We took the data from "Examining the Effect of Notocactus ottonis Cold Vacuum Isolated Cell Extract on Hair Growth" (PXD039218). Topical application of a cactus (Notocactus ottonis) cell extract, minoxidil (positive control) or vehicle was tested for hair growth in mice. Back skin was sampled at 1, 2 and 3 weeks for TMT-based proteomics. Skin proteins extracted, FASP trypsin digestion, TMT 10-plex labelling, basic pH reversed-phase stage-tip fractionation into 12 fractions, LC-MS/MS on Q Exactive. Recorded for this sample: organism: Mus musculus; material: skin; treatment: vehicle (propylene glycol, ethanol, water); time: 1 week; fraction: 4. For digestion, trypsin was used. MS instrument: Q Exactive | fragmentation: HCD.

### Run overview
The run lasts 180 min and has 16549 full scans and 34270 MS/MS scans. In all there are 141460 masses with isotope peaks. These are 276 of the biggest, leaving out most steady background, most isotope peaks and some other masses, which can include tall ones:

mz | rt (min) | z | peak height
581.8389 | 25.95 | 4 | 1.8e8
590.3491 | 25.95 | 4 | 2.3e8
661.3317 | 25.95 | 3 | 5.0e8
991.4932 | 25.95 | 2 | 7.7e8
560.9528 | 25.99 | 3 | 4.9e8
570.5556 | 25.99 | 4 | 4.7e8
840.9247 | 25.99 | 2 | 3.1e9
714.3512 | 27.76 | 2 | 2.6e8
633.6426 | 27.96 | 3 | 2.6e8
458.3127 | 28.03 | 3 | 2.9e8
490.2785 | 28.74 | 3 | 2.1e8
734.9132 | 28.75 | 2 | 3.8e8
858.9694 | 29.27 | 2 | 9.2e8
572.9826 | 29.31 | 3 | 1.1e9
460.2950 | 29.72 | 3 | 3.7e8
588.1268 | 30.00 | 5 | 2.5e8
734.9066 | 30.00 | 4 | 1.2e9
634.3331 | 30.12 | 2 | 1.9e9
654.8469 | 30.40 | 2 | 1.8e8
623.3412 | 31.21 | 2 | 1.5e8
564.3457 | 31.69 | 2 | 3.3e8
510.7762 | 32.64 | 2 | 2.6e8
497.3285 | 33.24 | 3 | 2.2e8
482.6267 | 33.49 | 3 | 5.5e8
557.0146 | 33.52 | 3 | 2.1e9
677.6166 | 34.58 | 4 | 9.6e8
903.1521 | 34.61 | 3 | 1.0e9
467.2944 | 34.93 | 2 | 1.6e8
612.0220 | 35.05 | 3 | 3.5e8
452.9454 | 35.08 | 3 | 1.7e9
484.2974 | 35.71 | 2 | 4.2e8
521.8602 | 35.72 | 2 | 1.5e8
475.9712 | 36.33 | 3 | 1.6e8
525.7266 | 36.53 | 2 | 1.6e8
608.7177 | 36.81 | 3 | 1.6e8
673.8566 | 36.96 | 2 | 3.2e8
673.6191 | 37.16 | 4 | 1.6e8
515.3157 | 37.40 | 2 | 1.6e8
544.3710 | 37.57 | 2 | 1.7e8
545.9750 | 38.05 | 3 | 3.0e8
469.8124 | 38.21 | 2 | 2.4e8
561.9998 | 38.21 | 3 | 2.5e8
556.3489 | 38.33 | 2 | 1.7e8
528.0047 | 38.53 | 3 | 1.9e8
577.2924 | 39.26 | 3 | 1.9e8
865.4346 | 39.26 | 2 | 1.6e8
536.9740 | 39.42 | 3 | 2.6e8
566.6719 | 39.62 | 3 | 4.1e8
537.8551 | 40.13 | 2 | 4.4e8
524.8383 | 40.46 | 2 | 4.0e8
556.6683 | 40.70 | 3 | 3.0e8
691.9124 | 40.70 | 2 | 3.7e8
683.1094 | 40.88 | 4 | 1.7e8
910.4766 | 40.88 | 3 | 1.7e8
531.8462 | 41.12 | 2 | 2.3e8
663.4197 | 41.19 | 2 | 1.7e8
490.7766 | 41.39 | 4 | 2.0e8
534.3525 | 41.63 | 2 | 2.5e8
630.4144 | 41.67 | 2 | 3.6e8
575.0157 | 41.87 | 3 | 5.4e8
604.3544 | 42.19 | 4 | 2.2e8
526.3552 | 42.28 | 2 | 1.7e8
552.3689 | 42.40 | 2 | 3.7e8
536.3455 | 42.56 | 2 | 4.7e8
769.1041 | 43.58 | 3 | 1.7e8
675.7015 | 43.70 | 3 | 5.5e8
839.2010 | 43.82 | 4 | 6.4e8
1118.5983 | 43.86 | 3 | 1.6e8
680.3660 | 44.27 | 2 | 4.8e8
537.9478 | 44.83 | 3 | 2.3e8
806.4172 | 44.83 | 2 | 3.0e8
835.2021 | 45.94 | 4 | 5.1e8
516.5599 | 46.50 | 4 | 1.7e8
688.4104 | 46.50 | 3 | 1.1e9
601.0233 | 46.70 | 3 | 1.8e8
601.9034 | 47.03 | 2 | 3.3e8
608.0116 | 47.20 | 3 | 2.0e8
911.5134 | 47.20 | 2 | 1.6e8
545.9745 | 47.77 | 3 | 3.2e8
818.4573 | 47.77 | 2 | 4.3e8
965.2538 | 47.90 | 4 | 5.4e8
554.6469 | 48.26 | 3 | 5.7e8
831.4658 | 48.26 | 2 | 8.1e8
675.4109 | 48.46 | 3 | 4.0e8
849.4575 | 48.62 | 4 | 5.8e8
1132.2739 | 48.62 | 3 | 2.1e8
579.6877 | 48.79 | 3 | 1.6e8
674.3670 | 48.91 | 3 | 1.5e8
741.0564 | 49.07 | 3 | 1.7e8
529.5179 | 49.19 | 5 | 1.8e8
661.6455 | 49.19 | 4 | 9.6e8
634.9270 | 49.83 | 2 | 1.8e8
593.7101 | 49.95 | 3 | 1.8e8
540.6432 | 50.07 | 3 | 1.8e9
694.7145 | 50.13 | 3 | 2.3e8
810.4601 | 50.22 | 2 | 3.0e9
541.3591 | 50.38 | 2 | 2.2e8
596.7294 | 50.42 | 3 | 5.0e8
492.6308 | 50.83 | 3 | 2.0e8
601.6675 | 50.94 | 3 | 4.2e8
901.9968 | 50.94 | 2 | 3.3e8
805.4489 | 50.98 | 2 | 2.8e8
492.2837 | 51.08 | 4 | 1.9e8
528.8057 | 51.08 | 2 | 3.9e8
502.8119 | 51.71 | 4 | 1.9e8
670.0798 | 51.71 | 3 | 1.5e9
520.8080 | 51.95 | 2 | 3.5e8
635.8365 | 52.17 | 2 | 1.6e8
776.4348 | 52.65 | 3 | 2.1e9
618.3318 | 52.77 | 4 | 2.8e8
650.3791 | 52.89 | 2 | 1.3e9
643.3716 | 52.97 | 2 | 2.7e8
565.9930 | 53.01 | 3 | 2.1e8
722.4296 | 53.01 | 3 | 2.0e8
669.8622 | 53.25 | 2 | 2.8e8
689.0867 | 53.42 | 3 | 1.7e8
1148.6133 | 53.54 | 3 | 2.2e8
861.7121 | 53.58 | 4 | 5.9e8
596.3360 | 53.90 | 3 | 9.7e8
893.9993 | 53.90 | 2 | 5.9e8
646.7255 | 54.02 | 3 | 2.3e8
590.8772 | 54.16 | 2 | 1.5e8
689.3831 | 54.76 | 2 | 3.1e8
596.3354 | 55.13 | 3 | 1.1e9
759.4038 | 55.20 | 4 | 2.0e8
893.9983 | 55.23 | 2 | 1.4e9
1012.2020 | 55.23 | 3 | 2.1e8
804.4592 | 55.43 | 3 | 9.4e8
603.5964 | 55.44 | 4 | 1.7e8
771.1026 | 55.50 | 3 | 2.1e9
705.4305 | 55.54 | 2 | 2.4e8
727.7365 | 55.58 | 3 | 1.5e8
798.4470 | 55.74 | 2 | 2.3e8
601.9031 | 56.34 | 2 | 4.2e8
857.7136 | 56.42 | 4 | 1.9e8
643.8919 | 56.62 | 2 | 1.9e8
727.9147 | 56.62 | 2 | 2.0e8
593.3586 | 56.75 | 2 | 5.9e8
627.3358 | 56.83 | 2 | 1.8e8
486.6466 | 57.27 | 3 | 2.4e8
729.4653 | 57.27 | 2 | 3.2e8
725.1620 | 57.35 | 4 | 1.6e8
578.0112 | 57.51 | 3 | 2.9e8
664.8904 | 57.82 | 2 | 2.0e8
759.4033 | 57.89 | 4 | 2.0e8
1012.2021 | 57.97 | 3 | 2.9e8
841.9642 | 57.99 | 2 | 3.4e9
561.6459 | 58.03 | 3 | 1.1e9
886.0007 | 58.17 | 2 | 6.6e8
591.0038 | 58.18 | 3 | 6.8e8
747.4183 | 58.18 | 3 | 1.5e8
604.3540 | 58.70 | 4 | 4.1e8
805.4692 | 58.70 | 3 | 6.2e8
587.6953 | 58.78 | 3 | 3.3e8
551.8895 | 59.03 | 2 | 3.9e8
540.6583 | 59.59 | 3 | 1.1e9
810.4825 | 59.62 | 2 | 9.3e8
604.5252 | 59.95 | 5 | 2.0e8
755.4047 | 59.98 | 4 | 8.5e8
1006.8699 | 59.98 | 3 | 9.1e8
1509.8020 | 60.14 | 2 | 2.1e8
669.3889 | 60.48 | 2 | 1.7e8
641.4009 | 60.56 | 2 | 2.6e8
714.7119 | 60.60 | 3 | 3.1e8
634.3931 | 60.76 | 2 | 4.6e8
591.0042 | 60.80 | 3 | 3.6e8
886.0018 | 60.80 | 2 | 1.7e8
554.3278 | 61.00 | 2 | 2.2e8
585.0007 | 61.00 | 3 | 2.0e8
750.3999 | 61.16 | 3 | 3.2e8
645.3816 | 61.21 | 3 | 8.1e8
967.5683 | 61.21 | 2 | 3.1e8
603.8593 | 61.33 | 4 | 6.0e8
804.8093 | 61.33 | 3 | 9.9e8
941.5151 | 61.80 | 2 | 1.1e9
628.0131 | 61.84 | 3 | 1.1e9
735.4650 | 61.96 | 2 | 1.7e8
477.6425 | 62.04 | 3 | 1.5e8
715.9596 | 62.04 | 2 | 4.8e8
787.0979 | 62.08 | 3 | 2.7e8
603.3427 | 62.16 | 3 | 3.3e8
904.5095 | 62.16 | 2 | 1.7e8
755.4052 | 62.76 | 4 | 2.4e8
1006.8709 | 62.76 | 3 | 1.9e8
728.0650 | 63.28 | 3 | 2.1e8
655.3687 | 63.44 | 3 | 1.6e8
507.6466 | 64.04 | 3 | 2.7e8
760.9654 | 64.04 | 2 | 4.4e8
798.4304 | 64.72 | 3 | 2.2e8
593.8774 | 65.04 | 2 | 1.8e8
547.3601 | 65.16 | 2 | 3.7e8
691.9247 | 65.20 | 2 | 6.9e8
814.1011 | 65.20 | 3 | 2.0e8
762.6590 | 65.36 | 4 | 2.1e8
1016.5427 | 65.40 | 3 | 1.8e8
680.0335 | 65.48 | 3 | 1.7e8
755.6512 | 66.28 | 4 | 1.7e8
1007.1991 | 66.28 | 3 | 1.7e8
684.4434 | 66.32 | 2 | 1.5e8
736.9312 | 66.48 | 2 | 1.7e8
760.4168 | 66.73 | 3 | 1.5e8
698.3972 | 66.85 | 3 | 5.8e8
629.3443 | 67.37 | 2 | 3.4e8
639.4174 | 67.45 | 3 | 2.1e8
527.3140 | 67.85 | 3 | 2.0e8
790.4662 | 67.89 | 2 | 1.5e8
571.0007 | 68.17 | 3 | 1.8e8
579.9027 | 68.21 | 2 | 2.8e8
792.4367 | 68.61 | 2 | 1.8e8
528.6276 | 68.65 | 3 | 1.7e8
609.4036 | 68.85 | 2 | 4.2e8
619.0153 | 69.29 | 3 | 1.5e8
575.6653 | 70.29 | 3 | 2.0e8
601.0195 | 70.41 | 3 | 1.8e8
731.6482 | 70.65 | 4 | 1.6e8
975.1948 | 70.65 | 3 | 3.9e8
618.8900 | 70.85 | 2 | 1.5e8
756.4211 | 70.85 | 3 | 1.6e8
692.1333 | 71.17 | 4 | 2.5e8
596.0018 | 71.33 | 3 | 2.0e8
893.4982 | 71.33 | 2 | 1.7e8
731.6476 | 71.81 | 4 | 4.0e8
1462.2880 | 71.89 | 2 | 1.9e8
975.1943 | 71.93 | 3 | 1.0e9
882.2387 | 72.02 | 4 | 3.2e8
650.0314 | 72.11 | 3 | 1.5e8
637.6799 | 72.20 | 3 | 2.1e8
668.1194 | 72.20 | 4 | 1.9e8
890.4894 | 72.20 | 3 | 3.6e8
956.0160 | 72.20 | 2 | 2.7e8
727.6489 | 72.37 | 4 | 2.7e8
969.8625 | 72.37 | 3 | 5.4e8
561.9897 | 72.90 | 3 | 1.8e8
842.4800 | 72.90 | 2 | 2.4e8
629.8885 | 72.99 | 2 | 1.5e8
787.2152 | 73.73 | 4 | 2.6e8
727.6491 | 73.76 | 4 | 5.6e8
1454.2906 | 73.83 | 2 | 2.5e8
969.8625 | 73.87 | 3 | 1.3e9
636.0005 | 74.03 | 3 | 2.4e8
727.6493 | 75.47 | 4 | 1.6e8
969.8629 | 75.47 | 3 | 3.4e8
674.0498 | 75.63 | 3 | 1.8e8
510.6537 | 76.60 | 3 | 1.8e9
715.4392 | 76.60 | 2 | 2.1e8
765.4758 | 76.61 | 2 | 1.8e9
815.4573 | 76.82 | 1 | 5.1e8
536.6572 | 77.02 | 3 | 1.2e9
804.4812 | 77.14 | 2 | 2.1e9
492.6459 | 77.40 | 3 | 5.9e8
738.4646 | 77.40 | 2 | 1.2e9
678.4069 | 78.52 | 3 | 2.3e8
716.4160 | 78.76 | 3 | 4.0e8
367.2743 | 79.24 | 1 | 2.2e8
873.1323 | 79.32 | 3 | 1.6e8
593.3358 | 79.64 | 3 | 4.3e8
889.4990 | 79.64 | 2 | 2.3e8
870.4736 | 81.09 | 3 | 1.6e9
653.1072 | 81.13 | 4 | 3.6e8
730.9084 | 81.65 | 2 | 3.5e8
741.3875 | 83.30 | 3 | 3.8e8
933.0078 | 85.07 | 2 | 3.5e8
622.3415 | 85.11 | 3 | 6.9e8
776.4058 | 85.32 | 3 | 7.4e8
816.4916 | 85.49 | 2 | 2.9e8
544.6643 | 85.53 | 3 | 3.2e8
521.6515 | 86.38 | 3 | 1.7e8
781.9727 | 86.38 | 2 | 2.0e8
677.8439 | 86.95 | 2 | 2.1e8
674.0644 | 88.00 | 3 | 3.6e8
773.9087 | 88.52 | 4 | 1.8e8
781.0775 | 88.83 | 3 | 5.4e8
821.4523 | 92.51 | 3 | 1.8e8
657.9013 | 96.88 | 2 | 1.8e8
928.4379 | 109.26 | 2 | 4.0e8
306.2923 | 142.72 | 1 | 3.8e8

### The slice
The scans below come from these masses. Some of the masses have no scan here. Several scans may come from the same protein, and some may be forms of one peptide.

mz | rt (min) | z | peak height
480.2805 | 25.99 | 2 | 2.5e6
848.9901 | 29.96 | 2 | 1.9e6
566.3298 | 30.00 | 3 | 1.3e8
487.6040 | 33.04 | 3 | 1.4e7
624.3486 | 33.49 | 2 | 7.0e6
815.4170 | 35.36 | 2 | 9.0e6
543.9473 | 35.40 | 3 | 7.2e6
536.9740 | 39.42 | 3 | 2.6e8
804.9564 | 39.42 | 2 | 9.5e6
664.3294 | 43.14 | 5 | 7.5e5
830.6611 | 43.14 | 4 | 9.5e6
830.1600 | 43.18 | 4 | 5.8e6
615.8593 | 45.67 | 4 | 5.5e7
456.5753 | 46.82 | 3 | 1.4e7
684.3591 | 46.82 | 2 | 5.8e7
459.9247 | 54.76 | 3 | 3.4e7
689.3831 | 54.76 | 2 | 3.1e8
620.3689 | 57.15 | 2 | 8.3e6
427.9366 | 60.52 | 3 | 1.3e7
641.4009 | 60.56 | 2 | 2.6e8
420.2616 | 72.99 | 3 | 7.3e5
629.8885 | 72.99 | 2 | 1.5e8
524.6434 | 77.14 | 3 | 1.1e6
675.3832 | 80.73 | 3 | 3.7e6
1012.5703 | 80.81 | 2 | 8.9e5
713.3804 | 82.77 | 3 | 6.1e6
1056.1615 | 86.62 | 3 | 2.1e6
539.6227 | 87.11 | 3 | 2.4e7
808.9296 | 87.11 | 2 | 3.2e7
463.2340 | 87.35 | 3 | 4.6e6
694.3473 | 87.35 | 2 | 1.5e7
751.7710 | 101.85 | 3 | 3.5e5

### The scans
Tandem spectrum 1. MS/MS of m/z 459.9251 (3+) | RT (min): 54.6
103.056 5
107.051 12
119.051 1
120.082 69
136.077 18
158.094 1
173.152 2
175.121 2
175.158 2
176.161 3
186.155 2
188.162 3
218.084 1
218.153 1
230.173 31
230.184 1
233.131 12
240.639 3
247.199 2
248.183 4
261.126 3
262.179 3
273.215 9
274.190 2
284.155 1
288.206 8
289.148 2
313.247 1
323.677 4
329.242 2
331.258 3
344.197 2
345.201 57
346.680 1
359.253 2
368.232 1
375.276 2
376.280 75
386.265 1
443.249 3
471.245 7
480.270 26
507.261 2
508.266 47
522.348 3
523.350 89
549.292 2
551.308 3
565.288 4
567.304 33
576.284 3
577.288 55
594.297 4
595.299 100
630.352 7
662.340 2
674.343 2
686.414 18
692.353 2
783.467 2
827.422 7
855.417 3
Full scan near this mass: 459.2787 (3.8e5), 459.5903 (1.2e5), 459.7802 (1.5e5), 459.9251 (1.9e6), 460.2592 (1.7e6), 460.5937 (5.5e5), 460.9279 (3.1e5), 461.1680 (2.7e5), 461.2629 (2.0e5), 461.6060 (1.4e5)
Suggested sequence: [+229.1629]-DYSPYFK[+229.1629]
Estimated confidence: 0.99
Protein: Keratin, type I cytoskeletal 14 (Krt14, Q61781, Mus musculus) (or a close relative)
Fragment matches: 376.280 y1 | 523.350 y2 | 262.179 y2++ | 686.414 y3 | 783.467 y4 | 345.201 b1 | 508.266 b2 | 595.299 b3 | 692.353 b4 | 855.417 b5 | 359.253 y1-NH3 | 577.288 b3-H2O | 674.343 b4-H2O | 480.270 a2 | 567.304 a3 | 827.422 a5 | 233.131 int PY-CO | 261.126 int PY | 120.082 imm F | 136.077 imm Y | 230.173 intact tag

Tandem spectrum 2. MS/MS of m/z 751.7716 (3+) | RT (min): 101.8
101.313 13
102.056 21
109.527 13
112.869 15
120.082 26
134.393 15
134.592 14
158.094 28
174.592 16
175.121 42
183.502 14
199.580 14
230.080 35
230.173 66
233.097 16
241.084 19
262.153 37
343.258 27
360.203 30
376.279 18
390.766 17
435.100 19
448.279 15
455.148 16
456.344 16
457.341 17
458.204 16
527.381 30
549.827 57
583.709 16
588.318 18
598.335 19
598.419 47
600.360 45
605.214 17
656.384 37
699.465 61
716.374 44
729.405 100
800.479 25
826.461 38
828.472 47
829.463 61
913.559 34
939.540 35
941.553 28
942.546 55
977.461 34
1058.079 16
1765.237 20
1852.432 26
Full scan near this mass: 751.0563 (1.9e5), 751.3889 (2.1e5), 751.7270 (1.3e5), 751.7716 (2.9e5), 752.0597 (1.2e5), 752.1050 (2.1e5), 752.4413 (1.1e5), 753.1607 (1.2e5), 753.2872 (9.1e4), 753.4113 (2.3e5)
Suggested sequence: [+229.1629]-ILAATVDNANVLLQIDNAR
Estimated confidence: 0.99
Protein: Keratin, type I cytoskeletal 14 (Krt14, Q61781, Mus musculus) (or a close relative)
Fragment matches: 175.121 y1 | 360.203 y3 | 588.318 y5 | 716.374 y6 | 829.463 y7 | 942.546 y8 | 343.258 b1 | 456.344 b2 | 527.381 b3 | 598.419 b4 | 699.465 b5 | 913.559 b7 | 158.094 y1-NH3 | 458.204 y4-NH3 | 230.173 intact tag

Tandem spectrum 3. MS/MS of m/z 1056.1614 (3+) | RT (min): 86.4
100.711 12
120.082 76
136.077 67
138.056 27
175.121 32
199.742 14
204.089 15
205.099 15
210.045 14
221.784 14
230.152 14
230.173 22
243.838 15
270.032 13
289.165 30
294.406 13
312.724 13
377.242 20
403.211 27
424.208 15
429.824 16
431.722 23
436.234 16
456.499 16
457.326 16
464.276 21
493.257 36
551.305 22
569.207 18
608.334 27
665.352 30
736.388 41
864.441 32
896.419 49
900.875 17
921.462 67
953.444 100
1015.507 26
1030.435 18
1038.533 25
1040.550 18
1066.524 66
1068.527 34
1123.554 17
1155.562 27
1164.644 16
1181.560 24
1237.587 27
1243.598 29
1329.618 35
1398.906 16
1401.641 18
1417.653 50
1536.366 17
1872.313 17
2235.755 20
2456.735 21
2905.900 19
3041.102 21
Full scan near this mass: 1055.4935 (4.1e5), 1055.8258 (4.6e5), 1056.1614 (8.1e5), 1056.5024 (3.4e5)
Suggested sequence: [+229.1629]-FSSGGAC[+57.0215]GIGGGYGGSFSSSSFGGGLGSGFGGR selected as M+2
Estimated confidence: 0.99
Protein: Keratin, type I cytoskeletal 14 (Krt14, Q61781, Mus musculus) (or a close relative)
Fragment matches: 175.121 y1 | 289.165 y3 | 436.234 y4 | 493.257 y5 | 864.441 y10 | 921.462 y11 | 1068.527 y12 | 1155.562 y13 | 1329.618 y15 | 377.242 b1 | 464.276 b2 | 551.305 b3 | 608.334 b4 | 665.352 b5 | 736.388 b6 | 896.419 b7 | 953.444 b8 | 1066.524 b9 | 1123.554 b10 | 1237.587 b12 | 424.208 y10-NH3++ | 1038.533 a9 | 205.099 int FG | 120.082 imm F | 136.077 imm Y | 230.173 intact tag

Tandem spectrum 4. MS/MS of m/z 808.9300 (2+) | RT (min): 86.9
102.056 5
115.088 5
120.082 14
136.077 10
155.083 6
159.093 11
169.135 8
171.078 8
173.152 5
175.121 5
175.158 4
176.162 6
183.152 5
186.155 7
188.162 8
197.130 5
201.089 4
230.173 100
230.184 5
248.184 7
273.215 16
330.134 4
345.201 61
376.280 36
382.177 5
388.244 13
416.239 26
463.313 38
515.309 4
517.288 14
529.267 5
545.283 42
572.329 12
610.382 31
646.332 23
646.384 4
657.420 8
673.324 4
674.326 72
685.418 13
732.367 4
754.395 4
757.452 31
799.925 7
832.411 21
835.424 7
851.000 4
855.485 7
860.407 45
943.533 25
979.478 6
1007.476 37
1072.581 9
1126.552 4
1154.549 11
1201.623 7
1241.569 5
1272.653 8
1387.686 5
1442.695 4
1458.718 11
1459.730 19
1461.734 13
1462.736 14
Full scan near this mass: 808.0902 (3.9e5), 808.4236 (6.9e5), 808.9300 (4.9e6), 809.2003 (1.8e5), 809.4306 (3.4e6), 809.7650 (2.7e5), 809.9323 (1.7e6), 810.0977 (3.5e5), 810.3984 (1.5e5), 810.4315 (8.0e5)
Suggested sequence: [+229.1629]-DAEEWFFSK[+229.1629]
Estimated confidence: 0.99
Protein: Keratin, type I cytoskeletal 14 (Krt14, Q61781, Mus musculus) (or a close relative)
Fragment matches: 376.280 y1 | 463.313 y2 | 610.382 y3 | 757.452 y4 | 943.533 y5 | 1072.581 y6 | 1201.623 y7 | 1272.653 y8 | 345.201 b1 | 416.239 b2 | 545.283 b3 | 674.326 b4 | 860.407 b5 | 1007.476 b6 | 1154.549 b7 | 388.244 a2 | 517.288 a3 | 646.332 a4 | 832.411 a5 | 979.478 a6 | 1126.552 a7 | 799.925 precursor-H2O++ | 201.089 int AE | 330.134 int AEE | 382.177 int FFS | 102.056 imm E | 120.082 imm F | 159.093 imm W | 230.173 intact tag

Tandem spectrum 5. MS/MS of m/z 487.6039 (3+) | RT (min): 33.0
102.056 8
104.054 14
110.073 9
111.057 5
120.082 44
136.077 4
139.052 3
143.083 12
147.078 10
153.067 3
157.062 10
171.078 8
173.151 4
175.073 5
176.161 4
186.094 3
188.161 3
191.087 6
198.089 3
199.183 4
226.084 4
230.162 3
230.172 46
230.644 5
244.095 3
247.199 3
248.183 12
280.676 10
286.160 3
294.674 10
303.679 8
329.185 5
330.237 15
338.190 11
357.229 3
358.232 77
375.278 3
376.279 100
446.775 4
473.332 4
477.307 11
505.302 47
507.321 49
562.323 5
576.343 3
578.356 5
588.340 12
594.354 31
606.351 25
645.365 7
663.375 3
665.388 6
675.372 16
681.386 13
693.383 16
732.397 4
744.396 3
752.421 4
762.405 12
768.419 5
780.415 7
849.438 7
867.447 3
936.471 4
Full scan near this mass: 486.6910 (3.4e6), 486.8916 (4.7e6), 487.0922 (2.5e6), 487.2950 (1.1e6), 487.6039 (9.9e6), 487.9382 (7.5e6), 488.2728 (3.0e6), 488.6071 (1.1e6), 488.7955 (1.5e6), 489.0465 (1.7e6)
Suggested sequence: [+229.1629]-QFTSSSSMK[+229.1629]
Estimated confidence: 0.99
Protein: Keratin, type I cytoskeletal 14 (Krt14, Q61781, Mus musculus) (or a close relative)
Fragment matches: 376.279 y1 | 507.321 y2 | 594.354 y3 | 681.386 y4 | 768.419 y5 | 358.232 b1 | 505.302 b2 | 606.351 b3 | 693.383 b4 | 780.415 b5 | 867.447 b6 | 576.343 y3-H2O | 663.375 y4-H2O | 588.340 b3-H2O | 675.372 b4-H2O | 762.405 b5-H2O | 849.438 b6-H2O | 936.471 b7-H2O | 330.237 a1 | 477.307 a2 | 578.356 a3 | 665.388 a4 | 752.421 a5 | 147.078 int SS-CO | 157.062 int SS-H2O | 175.073 int SS | 104.054 imm M | 120.082 imm F | 230.172 intact tag

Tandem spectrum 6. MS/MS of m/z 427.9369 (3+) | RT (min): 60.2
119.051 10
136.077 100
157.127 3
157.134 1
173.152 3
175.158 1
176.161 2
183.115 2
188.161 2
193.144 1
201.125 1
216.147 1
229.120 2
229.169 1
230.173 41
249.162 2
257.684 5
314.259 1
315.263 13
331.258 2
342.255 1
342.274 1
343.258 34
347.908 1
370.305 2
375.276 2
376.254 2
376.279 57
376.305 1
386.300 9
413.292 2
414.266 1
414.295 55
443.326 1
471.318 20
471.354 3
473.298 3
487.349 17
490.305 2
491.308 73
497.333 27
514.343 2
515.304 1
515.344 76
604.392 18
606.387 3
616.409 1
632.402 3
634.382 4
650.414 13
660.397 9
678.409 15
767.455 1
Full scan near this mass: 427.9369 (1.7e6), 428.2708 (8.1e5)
Suggested sequence: [+229.1629]-LATYLDK[+229.1629]
Estimated confidence: 0.99
Protein: Keratin, type I cytoskeletal 14 (Krt14, Q61781, Mus musculus) (or a close relative)
Fragment matches: 376.279 y1 | 491.308 y2 | 604.392 y3 | 767.455 y4 | 343.258 b1 | 414.295 b2 | 515.344 b3 | 678.409 b4 | 473.298 y2-H2O | 497.333 b3-H2O | 660.397 b4-H2O | 315.263 a1 | 386.300 a2 | 487.349 a3 | 650.414 a4 | 201.125 int LD-CO | 229.120 int LD | 136.077 imm Y | 230.173 intact tag

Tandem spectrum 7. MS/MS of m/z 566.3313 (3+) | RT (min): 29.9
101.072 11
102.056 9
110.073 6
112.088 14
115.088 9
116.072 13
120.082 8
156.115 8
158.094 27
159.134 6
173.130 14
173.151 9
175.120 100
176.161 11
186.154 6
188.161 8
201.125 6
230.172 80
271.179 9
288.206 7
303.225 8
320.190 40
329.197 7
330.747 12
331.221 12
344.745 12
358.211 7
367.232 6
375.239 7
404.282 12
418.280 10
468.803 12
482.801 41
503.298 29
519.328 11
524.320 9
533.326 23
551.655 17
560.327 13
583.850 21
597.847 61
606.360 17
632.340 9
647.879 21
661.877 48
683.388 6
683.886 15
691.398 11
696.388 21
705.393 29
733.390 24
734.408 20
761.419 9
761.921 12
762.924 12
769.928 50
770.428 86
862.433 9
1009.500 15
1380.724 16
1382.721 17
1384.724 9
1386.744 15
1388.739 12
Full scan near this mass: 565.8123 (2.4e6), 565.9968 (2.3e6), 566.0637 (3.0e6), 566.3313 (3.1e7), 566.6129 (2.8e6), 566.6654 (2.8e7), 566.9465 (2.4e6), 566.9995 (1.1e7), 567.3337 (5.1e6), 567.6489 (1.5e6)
Suggested sequence: [+229.1629]-TK[+229.1629]FETEQSLR
Estimated confidence: 0.99
Protein: Keratin, type I cytoskeletal 14 (Krt14, Q61781, Mus musculus) (or a close relative)
Fragment matches: 175.120 y1 | 288.206 y2 | 375.239 y3 | 503.298 y4 | 632.340 y5 | 733.390 y6 | 862.433 y7 | 1009.500 y8 | 683.886 y9++ | 331.221 b1 | 344.745 b2++ | 418.280 b3++ | 482.801 b4++ | 533.326 b5++ | 597.847 b6++ | 661.877 b7++ | 705.393 b8++ | 158.094 y1-NH3 | 271.179 y2-NH3 | 358.211 y3-NH3 | 524.320 b5-H2O++ | 696.388 b8-H2O++ | 303.225 a1 | 560.327 precursor-H2O+++ | 173.130 int SL-CO | 201.125 int SL | 101.072 imm Q | 102.056 imm E | 112.088 imm R-NH3 | 120.082 imm F | 230.172 intact tag

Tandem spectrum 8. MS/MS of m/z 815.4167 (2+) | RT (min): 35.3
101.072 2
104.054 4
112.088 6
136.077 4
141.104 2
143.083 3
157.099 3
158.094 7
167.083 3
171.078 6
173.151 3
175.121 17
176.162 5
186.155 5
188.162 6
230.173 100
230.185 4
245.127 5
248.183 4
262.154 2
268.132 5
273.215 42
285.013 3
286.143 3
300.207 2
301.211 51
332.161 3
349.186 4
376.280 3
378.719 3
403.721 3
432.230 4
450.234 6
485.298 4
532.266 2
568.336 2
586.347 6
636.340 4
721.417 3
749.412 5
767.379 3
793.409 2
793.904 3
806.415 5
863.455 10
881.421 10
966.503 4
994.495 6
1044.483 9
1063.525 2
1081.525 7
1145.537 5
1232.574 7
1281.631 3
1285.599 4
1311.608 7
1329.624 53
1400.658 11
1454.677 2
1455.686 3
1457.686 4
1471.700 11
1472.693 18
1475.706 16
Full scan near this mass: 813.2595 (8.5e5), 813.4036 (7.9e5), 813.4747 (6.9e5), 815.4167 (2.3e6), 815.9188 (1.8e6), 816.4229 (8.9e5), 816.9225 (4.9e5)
Suggested sequence: [+229.1629]-APSTYGGMSVTSSR
Estimated confidence: 0.99
Protein: Keratin, type I cytoskeletal 14 (Krt14, Q61781, Mus musculus) (or a close relative)
Fragment matches: 175.121 y1 | 262.154 y2 | 349.186 y3 | 450.234 y4 | 636.340 y6 | 767.379 y7 | 881.421 y9 | 1044.483 y10 | 1145.537 y11 | 1232.574 y12 | 1329.624 y13 | 301.211 b1 | 485.298 b3 | 586.347 b4 | 749.412 b5 | 863.455 b7 | 994.495 b8 | 1081.525 b9 | 1281.631 b11 | 158.094 y1-NH3 | 245.127 y2-NH3 | 332.161 y3-NH3 | 432.230 y4-H2O | 1311.608 y13-H2O | 568.336 b4-H2O | 1063.525 b9-H2O | 273.215 a1 | 721.417 a5 | 966.503 a8 | 806.415 precursor-H2O++ | 268.132 int PST-H2O | 286.143 int PST | 104.054 imm M | 112.088 imm R-NH3 | 136.077 imm Y | 230.173 intact tag

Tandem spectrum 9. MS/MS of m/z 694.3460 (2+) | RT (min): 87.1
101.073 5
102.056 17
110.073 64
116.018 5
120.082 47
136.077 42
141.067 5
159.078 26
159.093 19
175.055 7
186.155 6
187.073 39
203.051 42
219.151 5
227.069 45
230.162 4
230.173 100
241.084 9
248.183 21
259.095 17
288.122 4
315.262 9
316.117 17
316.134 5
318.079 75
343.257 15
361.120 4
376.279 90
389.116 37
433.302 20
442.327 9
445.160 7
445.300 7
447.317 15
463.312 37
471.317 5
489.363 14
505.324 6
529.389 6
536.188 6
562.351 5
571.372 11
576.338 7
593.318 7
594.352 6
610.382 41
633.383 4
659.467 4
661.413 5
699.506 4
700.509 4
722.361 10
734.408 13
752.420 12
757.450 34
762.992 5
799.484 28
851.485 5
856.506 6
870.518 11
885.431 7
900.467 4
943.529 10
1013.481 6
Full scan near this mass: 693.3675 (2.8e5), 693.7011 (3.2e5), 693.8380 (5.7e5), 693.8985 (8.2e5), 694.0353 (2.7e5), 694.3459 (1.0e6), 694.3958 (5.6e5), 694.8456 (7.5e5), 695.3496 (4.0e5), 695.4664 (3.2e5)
Relative to scan 4, this peptide measures about 229.17 Da lighter. Recurring here: that scan's y1, y2, y3, y4 and y5. Shifted by that mass: that scan's b2 to 187.073, b3 to 316.117, b4 to 445.160.
Suggested sequence: DAEEWFFSK[+229.1629]
Estimated confidence: 0.99
Protein: Keratin, type I cytoskeletal 14 (Krt14, Q61781, Mus musculus) (or a close relative)
Fragment matches: 376.279 y1 | 463.312 y2 | 610.382 y3 | 757.450 y4 | 943.529 y5 | 187.073 b2 | 316.117 b3 | 445.160 b4 | 445.300 y2-H2O | 159.078 a2 | 288.122 a3 | 102.056 imm E | 120.082 imm F | 159.093 imm W | 230.173 intact tag

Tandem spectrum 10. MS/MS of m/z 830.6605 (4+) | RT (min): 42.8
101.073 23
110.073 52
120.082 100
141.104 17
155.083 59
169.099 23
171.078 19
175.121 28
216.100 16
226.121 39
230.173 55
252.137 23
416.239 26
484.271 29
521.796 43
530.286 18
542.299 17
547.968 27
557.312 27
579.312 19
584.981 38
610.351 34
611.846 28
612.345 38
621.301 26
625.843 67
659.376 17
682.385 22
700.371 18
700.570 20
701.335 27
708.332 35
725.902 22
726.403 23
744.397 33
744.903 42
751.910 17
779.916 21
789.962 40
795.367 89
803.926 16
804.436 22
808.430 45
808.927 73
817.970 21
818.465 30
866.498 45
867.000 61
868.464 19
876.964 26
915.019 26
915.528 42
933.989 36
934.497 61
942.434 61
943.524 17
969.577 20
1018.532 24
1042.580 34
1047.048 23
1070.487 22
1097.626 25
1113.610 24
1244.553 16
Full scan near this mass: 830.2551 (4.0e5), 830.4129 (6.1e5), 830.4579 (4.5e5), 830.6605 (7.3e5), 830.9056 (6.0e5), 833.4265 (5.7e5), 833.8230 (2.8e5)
Suggested sequence: [+229.1629]-RLLEGEDAHLSSSQFSSSSQFSSGSQSSR selected as M+2
Estimated confidence: 0.99
Protein: Keratin, type I cytoskeletal 14 (Krt14, Q61781, Mus musculus) (or a close relative)
Fragment matches: 175.121 y1 | 621.301 y6 | 708.332 y7 | 795.367 y8 | 942.434 y9 | 1070.487 y10 | 1244.553 y12 | 1042.580 b7 | 521.796 b7++ | 1113.610 b8 | 557.312 b8++ | 625.843 b9++ | 682.385 b10++ | 725.902 b11++ | 484.271 b11+++ | 542.299 b13+++ | 876.964 b14++ | 584.981 b14+++ | 803.926 b13-H2O++ | 101.073 imm Q | 110.073 imm H | 120.082 imm F | 230.173 intact tag | 726.403 b11++ isotope

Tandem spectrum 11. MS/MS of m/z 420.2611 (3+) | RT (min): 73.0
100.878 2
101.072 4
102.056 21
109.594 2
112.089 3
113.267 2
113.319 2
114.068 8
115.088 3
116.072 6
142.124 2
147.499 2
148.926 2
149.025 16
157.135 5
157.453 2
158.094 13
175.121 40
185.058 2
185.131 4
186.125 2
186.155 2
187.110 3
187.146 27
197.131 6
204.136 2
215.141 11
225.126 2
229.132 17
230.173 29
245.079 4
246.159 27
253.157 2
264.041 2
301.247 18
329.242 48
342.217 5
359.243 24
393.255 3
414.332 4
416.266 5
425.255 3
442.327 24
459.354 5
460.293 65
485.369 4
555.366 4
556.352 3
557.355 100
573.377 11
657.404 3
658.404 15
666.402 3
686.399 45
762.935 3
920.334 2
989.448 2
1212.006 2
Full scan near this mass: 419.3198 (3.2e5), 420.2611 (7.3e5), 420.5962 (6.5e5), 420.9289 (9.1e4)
Suggested sequence: [+229.1629]-VLDELTLAR
Estimated confidence: 0.99
Protein: Keratin, type I cytoskeletal 14 (Krt14, Q61781, Mus musculus) (or a close relative)
Fragment matches: 175.121 y1 | 246.159 y2 | 359.243 y3 | 460.293 y4 | 573.377 y5 | 329.242 b1 | 442.327 b2 | 557.355 b3 | 686.399 b4 | 158.094 y1-NH3 | 229.132 y2-NH3 | 342.217 y3-NH3 | 555.366 y5-H2O | 556.352 y5-NH3 | 301.247 a1 | 414.332 a2 | 658.404 a4 | 157.135 int LA-CO | 185.131 int LA | 187.146 int LT-CO | 197.131 int LT-H2O | 215.141 int LT | 245.079 int DE | 102.056 imm E | 112.089 imm R-NH3 | 230.173 intact tag

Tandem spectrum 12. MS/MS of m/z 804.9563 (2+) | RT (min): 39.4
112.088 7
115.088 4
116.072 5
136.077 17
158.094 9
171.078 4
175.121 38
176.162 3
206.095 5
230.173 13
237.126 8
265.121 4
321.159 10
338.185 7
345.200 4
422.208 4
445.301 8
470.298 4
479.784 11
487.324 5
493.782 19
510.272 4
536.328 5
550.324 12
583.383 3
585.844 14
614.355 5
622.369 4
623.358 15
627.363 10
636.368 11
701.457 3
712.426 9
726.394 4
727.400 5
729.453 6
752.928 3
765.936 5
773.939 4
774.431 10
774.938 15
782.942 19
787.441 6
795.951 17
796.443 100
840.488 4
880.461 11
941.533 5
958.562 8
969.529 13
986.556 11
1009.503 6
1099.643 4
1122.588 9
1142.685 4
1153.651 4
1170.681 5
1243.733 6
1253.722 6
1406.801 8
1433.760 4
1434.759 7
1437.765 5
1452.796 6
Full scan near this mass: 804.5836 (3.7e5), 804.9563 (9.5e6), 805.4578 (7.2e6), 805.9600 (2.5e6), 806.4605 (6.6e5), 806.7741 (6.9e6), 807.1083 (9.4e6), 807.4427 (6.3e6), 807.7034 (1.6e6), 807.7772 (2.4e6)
Suggested sequence: [+229.1629]-TRLEQEIATYR
Estimated confidence: 0.99
Protein: Keratin, type I cytoskeletal 14 (Krt14, Q61781, Mus musculus) (or a close relative)
Fragment matches: 175.121 y1 | 338.185 y2 | 510.272 y4 | 623.358 y5 | 880.461 y7 | 1009.503 y8 | 1122.588 y9 | 487.324 b2 | 729.453 b4 | 986.556 b6 | 493.782 b6++ | 1099.643 b7 | 550.324 b7++ | 1170.681 b8 | 585.844 b8++ | 636.368 b9++ | 158.094 y1-NH3 | 321.159 y2-NH3 | 422.208 y3-NH3 | 470.298 b2-NH3 | 583.383 b3-NH3 | 712.426 b4-NH3 | 840.488 b5-NH3 | 969.529 b6-NH3 | 1153.651 b8-NH3 | 1253.722 b9-H2O | 627.363 b9-H2O++ | 701.457 a4 | 958.562 a6 | 1142.685 a8 | 795.951 precursor-H2O++ | 796.443 precursor-NH3++ | 237.126 int TY-CO | 265.121 int TY | 112.088 imm R-NH3 | 136.077 imm Y | 230.173 intact tag

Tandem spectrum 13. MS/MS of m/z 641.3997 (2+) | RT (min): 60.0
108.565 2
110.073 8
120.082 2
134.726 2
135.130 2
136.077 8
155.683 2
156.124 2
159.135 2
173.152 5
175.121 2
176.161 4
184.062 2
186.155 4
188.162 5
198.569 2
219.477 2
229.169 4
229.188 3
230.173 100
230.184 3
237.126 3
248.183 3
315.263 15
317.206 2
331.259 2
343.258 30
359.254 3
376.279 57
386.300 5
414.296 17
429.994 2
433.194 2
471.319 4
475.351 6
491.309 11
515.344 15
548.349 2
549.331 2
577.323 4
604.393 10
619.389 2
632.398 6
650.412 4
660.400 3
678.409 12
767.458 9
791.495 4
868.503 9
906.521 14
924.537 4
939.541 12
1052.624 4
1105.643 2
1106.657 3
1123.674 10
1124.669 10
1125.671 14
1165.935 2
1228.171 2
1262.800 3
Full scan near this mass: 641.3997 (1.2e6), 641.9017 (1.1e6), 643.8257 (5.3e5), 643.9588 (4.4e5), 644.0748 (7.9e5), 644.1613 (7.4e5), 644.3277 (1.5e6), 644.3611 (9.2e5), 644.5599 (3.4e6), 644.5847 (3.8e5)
The same neutral mass as scan 6, at another charge and at about the same time. The peaks in common include scan 6's b1, b2, b3, b4, y1, y2, y3 and y4.
Suggested sequence: [+229.1629]-LATYLDK[+229.1629]
Estimated confidence: 0.99
Protein: Keratin, type I cytoskeletal 14 (Krt14, Q61781, Mus musculus) (or a close relative)
Fragment matches: 376.279 y1 | 491.309 y2 | 604.393 y3 | 767.458 y4 | 868.503 y5 | 939.541 y6 | 343.258 b1 | 414.296 b2 | 515.344 b3 | 678.409 b4 | 791.495 b5 | 906.521 b6 | 359.254 y1-NH3 | 660.400 b4-H2O | 315.263 a1 | 386.300 a2 | 650.412 a4 | 632.398 precursor-H2O++ | 136.077 imm Y | 230.173 intact tag

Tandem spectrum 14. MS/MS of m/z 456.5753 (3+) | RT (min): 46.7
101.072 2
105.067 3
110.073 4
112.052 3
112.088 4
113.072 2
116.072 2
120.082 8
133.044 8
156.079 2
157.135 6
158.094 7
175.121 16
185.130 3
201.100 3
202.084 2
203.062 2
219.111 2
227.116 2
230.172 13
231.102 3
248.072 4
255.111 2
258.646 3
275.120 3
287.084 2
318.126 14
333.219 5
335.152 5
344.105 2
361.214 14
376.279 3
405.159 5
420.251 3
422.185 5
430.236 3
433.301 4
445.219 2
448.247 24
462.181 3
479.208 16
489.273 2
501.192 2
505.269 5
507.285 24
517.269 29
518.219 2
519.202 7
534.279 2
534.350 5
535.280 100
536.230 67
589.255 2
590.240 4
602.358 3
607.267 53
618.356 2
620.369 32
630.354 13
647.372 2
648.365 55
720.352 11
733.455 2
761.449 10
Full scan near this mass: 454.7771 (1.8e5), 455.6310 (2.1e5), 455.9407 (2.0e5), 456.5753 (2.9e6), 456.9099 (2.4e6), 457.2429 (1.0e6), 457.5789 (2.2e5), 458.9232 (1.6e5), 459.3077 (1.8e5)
Suggested sequence: [+229.1629]-MSSILAGGSC[+57.0215]R
Estimated confidence: 0.99
Protein: Keratin, type I cytoskeletal 14 (Krt14, Q61781, Mus musculus) (or a close relative)
Fragment matches: 175.121 y1 | 335.152 y2 | 422.185 y3 | 479.208 y4 | 536.230 y5 | 607.267 y6 | 720.352 y7 | 361.214 b1 | 448.247 b2 | 535.280 b3 | 648.365 b4 | 761.449 b5 | 158.094 y1-NH3 | 318.126 y2-NH3 | 405.159 y3-NH3 | 462.181 y4-NH3 | 231.102 y4-H2O++ | 518.219 y5-H2O | 519.202 y5-NH3 | 589.255 y6-H2O | 590.240 y6-NH3 | 430.236 b2-H2O | 517.269 b3-H2O | 630.354 b4-H2O | 333.219 a1 | 420.251 a2 | 507.285 a3 | 620.369 a4 | 733.455 a5 | 157.135 int LA-CO | 185.130 int LA | 202.084 int GGS | 248.072 int SC[+57.0215] | 112.088 imm R-NH3 | 133.044 imm C(cam) | 230.172 intact tag

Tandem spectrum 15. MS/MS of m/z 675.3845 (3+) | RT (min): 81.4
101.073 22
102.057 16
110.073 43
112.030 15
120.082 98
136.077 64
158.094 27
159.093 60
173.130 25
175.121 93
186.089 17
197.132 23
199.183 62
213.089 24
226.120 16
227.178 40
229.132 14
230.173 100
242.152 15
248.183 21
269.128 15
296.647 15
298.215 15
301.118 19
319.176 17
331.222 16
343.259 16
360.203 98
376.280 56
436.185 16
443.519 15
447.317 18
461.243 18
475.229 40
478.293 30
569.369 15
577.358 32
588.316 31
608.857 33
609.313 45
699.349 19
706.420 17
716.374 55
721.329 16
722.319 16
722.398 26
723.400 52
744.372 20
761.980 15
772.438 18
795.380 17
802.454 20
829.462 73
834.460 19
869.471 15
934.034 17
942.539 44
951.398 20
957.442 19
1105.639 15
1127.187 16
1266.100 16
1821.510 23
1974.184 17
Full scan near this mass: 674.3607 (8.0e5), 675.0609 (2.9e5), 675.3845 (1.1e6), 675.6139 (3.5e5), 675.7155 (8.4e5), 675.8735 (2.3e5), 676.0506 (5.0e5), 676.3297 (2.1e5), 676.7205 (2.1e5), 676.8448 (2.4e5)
Compared with scan 2, this peptide measures about 229.16 Da lighter. Recurring here: that scan's y1, y3, y5, y6, y7 and y8. Shifted by that mass: scan 2's b2 to 227.178, b3 to 298.215.
Suggested sequence: ILAATVDNANVLLQIDNAR
Estimated confidence: 0.99
Protein: Keratin, type I cytoskeletal 14 (Krt14, Q61781, Mus musculus) (or a close relative)
Fragment matches: 175.121 y1 | 360.203 y3 | 475.229 y4 | 588.316 y5 | 716.374 y6 | 829.462 y7 | 942.539 y8 | 227.178 b2 | 298.215 b3 | 569.369 b6 | 869.471 b9 | 158.094 y1-NH3 | 229.132 y2-NH3 | 699.349 y6-NH3 | 199.183 a2 | 301.118 int DNA | 101.073 imm Q

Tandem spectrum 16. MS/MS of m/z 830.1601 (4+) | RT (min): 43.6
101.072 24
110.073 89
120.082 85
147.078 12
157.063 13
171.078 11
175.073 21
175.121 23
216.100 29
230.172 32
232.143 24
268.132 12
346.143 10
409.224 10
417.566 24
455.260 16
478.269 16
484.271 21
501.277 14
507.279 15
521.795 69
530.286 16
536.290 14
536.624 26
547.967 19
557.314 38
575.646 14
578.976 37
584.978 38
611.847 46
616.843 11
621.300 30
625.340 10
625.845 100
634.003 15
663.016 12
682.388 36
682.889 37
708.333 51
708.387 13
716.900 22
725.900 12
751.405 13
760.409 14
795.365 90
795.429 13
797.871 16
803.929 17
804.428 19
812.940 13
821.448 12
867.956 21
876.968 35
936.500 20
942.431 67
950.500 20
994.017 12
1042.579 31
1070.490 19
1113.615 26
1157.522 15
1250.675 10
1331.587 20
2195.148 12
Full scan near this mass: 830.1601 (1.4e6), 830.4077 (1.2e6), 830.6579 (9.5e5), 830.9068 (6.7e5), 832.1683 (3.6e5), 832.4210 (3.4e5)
Suggested sequence: [+229.1629]-RLLEGEDAHLSSSQFSSSSQFSSGSQSSR
Estimated confidence: 0.99
Protein: Keratin, type I cytoskeletal 14 (Krt14, Q61781, Mus musculus) (or a close relative)
Fragment matches: 175.121 y1 | 621.300 y6 | 708.333 y7 | 795.365 y8 | 942.431 y9 | 1070.490 y10 | 1157.522 y11 | 1331.587 y13 | 1042.579 b7 | 521.795 b7++ | 1113.615 b8 | 557.314 b8++ | 1250.675 b9 | 625.845 b9++ | 417.566 b9+++ | 682.388 b10++ | 455.260 b10+++ | 725.900 b11++ | 484.271 b11+++ | 812.940 b13++ | 876.968 b14++ | 584.978 b14+++ | 950.500 b15++ | 634.003 b15+++ | 994.017 b16++ | 663.016 b16+++ | 616.843 b9-H2O++ | 716.900 b11-H2O++ | 760.409 b12-H2O++ | 803.929 b13-H2O++ | 804.428 b13-NH3++ | 867.956 b14-H2O++ | 147.078 int SS-CO | 157.063 int SS-H2O | 175.073 int SS | 216.100 int SQ | 409.224 int AHLS | 101.072 imm Q | 110.073 imm H | 120.082 imm F | 230.172 intact tag | 682.889 b10++ isotope

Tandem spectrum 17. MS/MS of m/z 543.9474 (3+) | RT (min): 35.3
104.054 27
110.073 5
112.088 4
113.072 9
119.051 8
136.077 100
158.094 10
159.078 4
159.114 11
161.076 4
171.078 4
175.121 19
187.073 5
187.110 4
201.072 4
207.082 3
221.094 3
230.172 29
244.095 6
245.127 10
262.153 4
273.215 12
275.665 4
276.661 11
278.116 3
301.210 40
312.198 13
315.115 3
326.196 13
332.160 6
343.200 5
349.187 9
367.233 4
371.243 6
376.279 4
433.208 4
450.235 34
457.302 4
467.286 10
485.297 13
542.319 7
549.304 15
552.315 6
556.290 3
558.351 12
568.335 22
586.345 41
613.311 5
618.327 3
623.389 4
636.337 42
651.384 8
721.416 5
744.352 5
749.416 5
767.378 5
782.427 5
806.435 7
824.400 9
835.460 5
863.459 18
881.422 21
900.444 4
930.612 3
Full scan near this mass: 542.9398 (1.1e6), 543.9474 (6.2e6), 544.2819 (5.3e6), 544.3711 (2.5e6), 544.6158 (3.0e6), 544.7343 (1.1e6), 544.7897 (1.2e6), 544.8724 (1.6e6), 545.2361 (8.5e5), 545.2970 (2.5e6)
Same neutral mass as scan 8, in a different charge state and at about the same time. Shared peaks include that scan's b7, y1, y2, y3, y4, y6, y7 and y9.
Suggested sequence: [+229.1629]-APSTYGGMSVTSSR
Estimated confidence: 0.99
Protein: Keratin, type I cytoskeletal 14 (Krt14, Q61781, Mus musculus) (or a close relative)
Fragment matches: 175.121 y1 | 262.153 y2 | 349.187 y3 | 450.235 y4 | 549.304 y5 | 636.337 y6 | 767.378 y7 | 824.400 y8 | 881.422 y9 | 301.210 b1 | 485.297 b3 | 586.345 b4 | 749.416 b5 | 806.435 b6 | 863.459 b7 | 158.094 y1-NH3 | 245.127 y2-NH3 | 332.160 y3-NH3 | 433.208 y4-NH3 | 618.327 y6-H2O | 467.286 b3-H2O | 568.335 b4-H2O | 273.215 a1 | 457.302 a3 | 558.351 a4 | 721.416 a5 | 835.460 a7 | 159.114 int SV-CO | 187.110 int SV | 221.094 int YG | 278.116 int YGG | 104.054 imm M | 112.088 imm R-NH3 | 136.077 imm Y | 230.172 intact tag

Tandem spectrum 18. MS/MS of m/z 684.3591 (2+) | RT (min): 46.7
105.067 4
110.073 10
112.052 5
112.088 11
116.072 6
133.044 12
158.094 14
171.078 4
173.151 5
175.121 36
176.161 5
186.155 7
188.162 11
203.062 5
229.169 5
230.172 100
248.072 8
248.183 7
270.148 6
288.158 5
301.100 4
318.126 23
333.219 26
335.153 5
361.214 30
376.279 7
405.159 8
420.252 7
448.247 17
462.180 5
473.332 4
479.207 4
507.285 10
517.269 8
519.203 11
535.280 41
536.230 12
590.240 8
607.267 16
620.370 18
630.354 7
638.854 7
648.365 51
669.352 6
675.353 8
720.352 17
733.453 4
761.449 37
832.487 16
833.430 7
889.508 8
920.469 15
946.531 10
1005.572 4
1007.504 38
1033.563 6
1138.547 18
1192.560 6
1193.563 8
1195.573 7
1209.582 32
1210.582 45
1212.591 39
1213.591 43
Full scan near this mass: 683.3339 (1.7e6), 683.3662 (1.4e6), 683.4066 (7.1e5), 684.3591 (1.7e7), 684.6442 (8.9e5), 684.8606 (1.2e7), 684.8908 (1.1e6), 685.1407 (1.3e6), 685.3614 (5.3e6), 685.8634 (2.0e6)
The same neutral mass as scan 14, at another charge and at about the same time. Recurring here: that scan's b4, b5, y1, y2, y4, y5, y6 and y7.
Suggested sequence: [+229.1629]-MSSILAGGSC[+57.0215]R
Estimated confidence: 0.99
Protein: Keratin, type I cytoskeletal 14 (Krt14, Q61781, Mus musculus) (or a close relative)
Fragment matches: 175.121 y1 | 335.153 y2 | 479.207 y4 | 536.230 y5 | 607.267 y6 | 720.352 y7 | 833.430 y8 | 920.469 y9 | 1007.504 y10 | 361.214 b1 | 448.247 b2 | 535.280 b3 | 648.365 b4 | 761.449 b5 | 832.487 b6 | 889.508 b7 | 946.531 b8 | 1033.563 b9 | 158.094 y1-NH3 | 318.126 y2-NH3 | 405.159 y3-NH3 | 462.180 y4-NH3 | 519.203 y5-NH3 | 590.240 y6-NH3 | 517.269 b3-H2O | 630.354 b4-H2O | 333.219 a1 | 420.252 a2 | 507.285 a3 | 620.370 a4 | 733.453 a5 | 1005.572 a9 | 675.353 precursor-H2O++ | 248.072 int SC[+57.0215] | 270.148 int SSI-H2O | 288.158 int SSI | 112.088 imm R-NH3 | 133.044 imm C(cam) | 230.172 intact tag

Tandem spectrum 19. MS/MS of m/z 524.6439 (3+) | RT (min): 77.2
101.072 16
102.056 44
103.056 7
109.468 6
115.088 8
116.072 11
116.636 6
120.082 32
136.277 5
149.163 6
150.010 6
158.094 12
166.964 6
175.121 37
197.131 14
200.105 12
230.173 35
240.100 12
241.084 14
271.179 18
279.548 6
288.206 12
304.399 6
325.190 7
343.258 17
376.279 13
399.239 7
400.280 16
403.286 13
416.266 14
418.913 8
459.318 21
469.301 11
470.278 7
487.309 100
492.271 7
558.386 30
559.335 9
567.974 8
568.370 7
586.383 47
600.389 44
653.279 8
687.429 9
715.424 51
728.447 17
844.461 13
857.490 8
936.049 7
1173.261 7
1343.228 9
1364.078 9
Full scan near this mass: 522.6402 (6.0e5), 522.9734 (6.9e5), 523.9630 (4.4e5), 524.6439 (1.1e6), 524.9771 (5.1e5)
Suggested sequence: [+229.1629]-IGSVEEQLAQLR
Estimated confidence: 0.99
Protein: Keratin, type I cytoskeletal 14 (Krt14, Q61781, Mus musculus) (or a close relative)
Fragment matches: 175.121 y1 | 288.206 y2 | 416.266 y3 | 600.389 y5 | 728.447 y6 | 857.490 y7 | 343.258 b1 | 400.280 b2 | 487.309 b3 | 586.383 b4 | 715.424 b5 | 844.461 b6 | 158.094 y1-NH3 | 271.179 y2-NH3 | 399.239 y3-NH3 | 470.278 y4-NH3 | 469.301 b3-H2O | 568.370 b4-H2O | 459.318 a3 | 558.386 a4 | 687.429 a5 | 200.105 int AQ | 101.072 imm Q | 102.056 imm E | 230.173 intact tag

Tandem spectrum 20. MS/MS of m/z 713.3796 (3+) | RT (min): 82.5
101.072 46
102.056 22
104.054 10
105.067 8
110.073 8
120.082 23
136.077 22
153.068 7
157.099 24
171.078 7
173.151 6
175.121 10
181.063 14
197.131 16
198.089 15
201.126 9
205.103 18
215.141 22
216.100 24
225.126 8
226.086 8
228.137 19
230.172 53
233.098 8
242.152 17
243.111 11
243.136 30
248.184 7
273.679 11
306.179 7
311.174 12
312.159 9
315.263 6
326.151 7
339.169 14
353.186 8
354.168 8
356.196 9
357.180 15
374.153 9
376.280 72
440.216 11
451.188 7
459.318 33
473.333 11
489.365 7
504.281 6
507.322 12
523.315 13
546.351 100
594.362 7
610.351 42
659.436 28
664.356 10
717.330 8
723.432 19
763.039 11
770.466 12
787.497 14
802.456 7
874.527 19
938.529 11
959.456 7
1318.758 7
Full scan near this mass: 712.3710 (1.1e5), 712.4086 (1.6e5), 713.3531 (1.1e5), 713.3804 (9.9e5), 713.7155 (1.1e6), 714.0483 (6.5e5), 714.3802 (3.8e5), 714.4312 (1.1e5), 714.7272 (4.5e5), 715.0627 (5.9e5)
Suggested sequence: TMQNLEIELQSQLSM[+15.9949]K[+229.1629]
Estimated confidence: 0.99
Protein: Keratin, type I cytoskeletal 14 (Krt14, Q61781, Mus musculus) (or a close relative)
Fragment matches: 376.280 y1 | 523.315 y2 | 610.351 y3 | 723.432 y4 | 938.529 y6 | 233.098 b2 | 717.330 b6 | 959.456 b8 | 459.318 y2-CH4SO | 546.351 y3-CH4SO | 659.436 y4-CH4SO | 787.497 y5-CH4SO | 874.527 y6-CH4SO | 205.103 a2 | 101.072 imm Q | 102.056 imm E | 104.054 imm M | 230.172 intact tag

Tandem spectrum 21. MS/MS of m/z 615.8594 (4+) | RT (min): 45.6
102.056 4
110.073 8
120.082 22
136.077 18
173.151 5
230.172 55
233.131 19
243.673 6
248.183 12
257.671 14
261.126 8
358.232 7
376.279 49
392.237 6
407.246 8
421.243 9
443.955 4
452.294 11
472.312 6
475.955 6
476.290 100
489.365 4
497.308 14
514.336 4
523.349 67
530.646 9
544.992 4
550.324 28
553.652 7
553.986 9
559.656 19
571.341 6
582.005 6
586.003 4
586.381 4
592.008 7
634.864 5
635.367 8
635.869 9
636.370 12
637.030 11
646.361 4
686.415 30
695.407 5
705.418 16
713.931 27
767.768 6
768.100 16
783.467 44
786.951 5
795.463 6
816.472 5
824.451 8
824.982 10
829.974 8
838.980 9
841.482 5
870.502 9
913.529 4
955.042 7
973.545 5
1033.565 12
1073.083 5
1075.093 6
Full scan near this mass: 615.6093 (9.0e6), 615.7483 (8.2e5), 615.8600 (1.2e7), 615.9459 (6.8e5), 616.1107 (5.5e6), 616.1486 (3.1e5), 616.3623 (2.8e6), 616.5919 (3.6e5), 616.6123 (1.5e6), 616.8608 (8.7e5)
Suggested sequence: [+229.1629]-QRPTEIK[+229.1629]DYSPYFK[+229.1629] selected as M+1
Estimated confidence: 0.99
Protein: Keratin, type I cytoskeletal 14 (Krt14, Q61781, Mus musculus) (or a close relative)
Fragment matches: 376.279 y1 | 523.349 y2 | 686.415 y3 | 783.467 y4 | 392.237 y4++ | 870.502 y5 | 1033.565 y6 | 973.545 y12++ | 358.232 b1 | 514.336 b2 | 257.671 b2++ | 841.482 b5 | 421.243 b5++ | 713.931 b8++ | 476.290 b8+++ | 795.463 b9++ | 530.646 b9+++ | 838.980 b10++ | 559.656 b10+++ | 592.008 b11+++ | 646.361 b12+++ | 497.308 b2-NH3 | 695.407 b4-NH3 | 824.451 b5-NH3 | 705.418 b8-NH3++ | 786.951 b9-NH3++ | 829.974 b10-H2O++ | 233.131 int PY-CO | 261.126 int PY | 586.381 int IK[+229.1629]D | 913.529 int PTEIK[+229.1629]D | 102.056 imm E | 120.082 imm F | 136.077 imm Y | 230.172 intact tag

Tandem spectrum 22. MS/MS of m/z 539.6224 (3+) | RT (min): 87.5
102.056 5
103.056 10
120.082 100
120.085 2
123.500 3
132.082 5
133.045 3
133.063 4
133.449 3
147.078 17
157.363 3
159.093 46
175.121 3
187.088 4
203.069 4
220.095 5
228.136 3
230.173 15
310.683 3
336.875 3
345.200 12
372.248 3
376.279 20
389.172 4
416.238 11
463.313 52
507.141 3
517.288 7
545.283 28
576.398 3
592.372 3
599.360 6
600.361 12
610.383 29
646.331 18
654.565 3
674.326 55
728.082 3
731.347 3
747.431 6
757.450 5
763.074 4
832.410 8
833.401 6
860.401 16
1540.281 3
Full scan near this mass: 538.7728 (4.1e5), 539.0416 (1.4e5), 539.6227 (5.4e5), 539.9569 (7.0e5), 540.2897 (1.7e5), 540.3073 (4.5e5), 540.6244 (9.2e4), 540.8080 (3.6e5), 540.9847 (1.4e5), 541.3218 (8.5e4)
The same neutral mass as scan 4, at another charge. The peaks in common include that scan's b2, b3, b4, b5, y1, y2, y3 and y4.
Suggested sequence: [+229.1629]-DAEEWFFSK[+229.1629]
Estimated confidence: 0.99
Protein: Keratin, type I cytoskeletal 14 (Krt14, Q61781, Mus musculus) (or a close relative)
Fragment matches: 376.279 y1 | 463.313 y2 | 610.383 y3 | 757.450 y4 | 345.200 b1 | 416.238 b2 | 545.283 b3 | 674.326 b4 | 860.401 b5 | 592.372 y3-H2O | 517.288 a3 | 646.331 a4 | 832.410 a5 | 102.056 imm E | 120.082 imm F | 159.093 imm W | 230.173 intact tag

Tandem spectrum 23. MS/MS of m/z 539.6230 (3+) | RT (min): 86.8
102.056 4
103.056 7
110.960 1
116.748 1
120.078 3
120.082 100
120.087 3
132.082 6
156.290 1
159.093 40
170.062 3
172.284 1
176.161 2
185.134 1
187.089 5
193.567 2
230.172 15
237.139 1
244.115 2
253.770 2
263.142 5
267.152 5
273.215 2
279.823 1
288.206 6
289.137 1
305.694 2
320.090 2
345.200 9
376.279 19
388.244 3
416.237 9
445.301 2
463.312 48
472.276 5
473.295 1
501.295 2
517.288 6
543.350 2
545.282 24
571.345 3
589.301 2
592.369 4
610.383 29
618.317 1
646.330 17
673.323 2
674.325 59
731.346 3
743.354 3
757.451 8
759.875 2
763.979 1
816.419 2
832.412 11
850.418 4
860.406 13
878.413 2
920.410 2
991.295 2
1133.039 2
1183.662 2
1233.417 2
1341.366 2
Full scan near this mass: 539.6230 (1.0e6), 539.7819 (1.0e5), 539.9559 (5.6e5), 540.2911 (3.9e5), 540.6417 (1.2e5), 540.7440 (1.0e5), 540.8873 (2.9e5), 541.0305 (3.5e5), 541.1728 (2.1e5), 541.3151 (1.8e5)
Same neutral mass as scan 4, at another charge and at about the same time. Shared peaks include that scan's b2, b3, b4, b5, y1, y2, y3 and y4.
Suggested sequence: [+229.1629]-DAEEWFFSK[+229.1629]
Estimated confidence: 0.99
Protein: Keratin, type I cytoskeletal 14 (Krt14, Q61781, Mus musculus) (or a close relative)
Fragment matches: 376.279 y1 | 463.312 y2 | 610.383 y3 | 305.694 y3++ | 757.451 y4 | 345.200 b1 | 416.237 b2 | 545.282 b3 | 674.325 b4 | 860.406 b5 | 445.301 y2-H2O | 592.369 y3-H2O | 388.244 a2 | 517.288 a3 | 646.330 a4 | 832.412 a5 | 102.056 imm E | 120.082 imm F | 159.093 imm W | 230.172 intact tag

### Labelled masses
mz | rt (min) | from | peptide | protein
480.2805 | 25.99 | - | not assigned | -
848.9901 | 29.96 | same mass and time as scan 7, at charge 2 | [+229.1629]-TK[+229.1629]FETEQSLR | Krt14 (or a close relative)
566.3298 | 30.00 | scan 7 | [+229.1629]-TK[+229.1629]FETEQSLR | Krt14 (or a close relative)
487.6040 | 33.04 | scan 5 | [+229.1629]-QFTSSSSMK[+229.1629] | Krt14 (or a close relative)
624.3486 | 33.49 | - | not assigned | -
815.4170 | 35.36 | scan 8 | [+229.1629]-APSTYGGMSVTSSR | Krt14 (or a close relative)
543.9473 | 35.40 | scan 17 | [+229.1629]-APSTYGGMSVTSSR | Krt14 (or a close relative)
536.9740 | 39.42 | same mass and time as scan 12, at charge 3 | [+229.1629]-TRLEQEIATYR | Krt14 (or a close relative)
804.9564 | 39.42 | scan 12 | [+229.1629]-TRLEQEIATYR | Krt14 (or a close relative)
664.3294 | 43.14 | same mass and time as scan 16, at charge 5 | [+229.1629]-RLLEGEDAHLSSSQFSSSSQFSSGSQSSR | Krt14 (or a close relative)
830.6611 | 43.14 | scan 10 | [+229.1629]-RLLEGEDAHLSSSQFSSSSQFSSGSQSSR selected as M+2 | Krt14 (or a close relative)
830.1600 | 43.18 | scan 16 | [+229.1629]-RLLEGEDAHLSSSQFSSSSQFSSGSQSSR | Krt14 (or a close relative)
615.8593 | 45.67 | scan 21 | [+229.1629]-QRPTEIK[+229.1629]DYSPYFK[+229.1629] selected as M+1 | Krt14 (or a close relative)
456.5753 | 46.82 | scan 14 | [+229.1629]-MSSILAGGSC[+57.0215]R | Krt14 (or a close relative)
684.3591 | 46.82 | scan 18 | [+229.1629]-MSSILAGGSC[+57.0215]R | Krt14 (or a close relative)
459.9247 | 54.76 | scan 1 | [+229.1629]-DYSPYFK[+229.1629] | Krt14 (or a close relative)
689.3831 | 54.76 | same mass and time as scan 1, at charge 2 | [+229.1629]-DYSPYFK[+229.1629] | Krt14 (or a close relative)
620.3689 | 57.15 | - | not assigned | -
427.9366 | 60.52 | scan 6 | [+229.1629]-LATYLDK[+229.1629] | Krt14 (or a close relative)
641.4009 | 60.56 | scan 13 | [+229.1629]-LATYLDK[+229.1629] | Krt14 (or a close relative)
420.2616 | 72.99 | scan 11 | [+229.1629]-VLDELTLAR | Krt14 (or a close relative)
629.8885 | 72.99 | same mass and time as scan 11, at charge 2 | [+229.1629]-VLDELTLAR | Krt14 (or a close relative)
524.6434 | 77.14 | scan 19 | [+229.1629]-IGSVEEQLAQLR | Krt14 (or a close relative)
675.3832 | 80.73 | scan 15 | ILAATVDNANVLLQIDNAR | Krt14 (or a close relative)
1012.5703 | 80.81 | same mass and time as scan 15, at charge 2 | ILAATVDNANVLLQIDNAR | Krt14 (or a close relative)
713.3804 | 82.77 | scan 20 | TMQNLEIELQSQLSM[+15.9949]K[+229.1629] | Krt14 (or a close relative)
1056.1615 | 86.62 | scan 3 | [+229.1629]-FSSGGAC[+57.0215]GIGGGYGGSFSSSSFGGGLGSGFGGR selected as M+2 | Krt14 (or a close relative)
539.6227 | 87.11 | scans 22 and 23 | [+229.1629]-DAEEWFFSK[+229.1629] | Krt14 (or a close relative)
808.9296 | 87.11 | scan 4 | [+229.1629]-DAEEWFFSK[+229.1629] | Krt14 (or a close relative)
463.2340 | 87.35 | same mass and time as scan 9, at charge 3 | DAEEWFFSK[+229.1629] | Krt14 (or a close relative)
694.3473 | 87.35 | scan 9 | DAEEWFFSK[+229.1629] | Krt14 (or a close relative)
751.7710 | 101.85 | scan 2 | [+229.1629]-ILAATVDNANVLLQIDNAR | Krt14 (or a close relative)

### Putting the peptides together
- Scans 1, 2, 3, 4, 5, 6, 7, 8, 9, 10, 11, 12, 13, 14, 15, 16, 17, 18, 19, 20, 21, 22 and 23: 15 peptides of Keratin, type I cytoskeletal 14 (Krt14, Q61781, Mus musculus). These scans cover residues 7-15, 27-84, 132-138, 160-173, 182-200, 208-217, 230-238, 307-315, 343-358, 383-394 and 412-451 of its 484 residues. 8 of the peptides could also come from a close relative.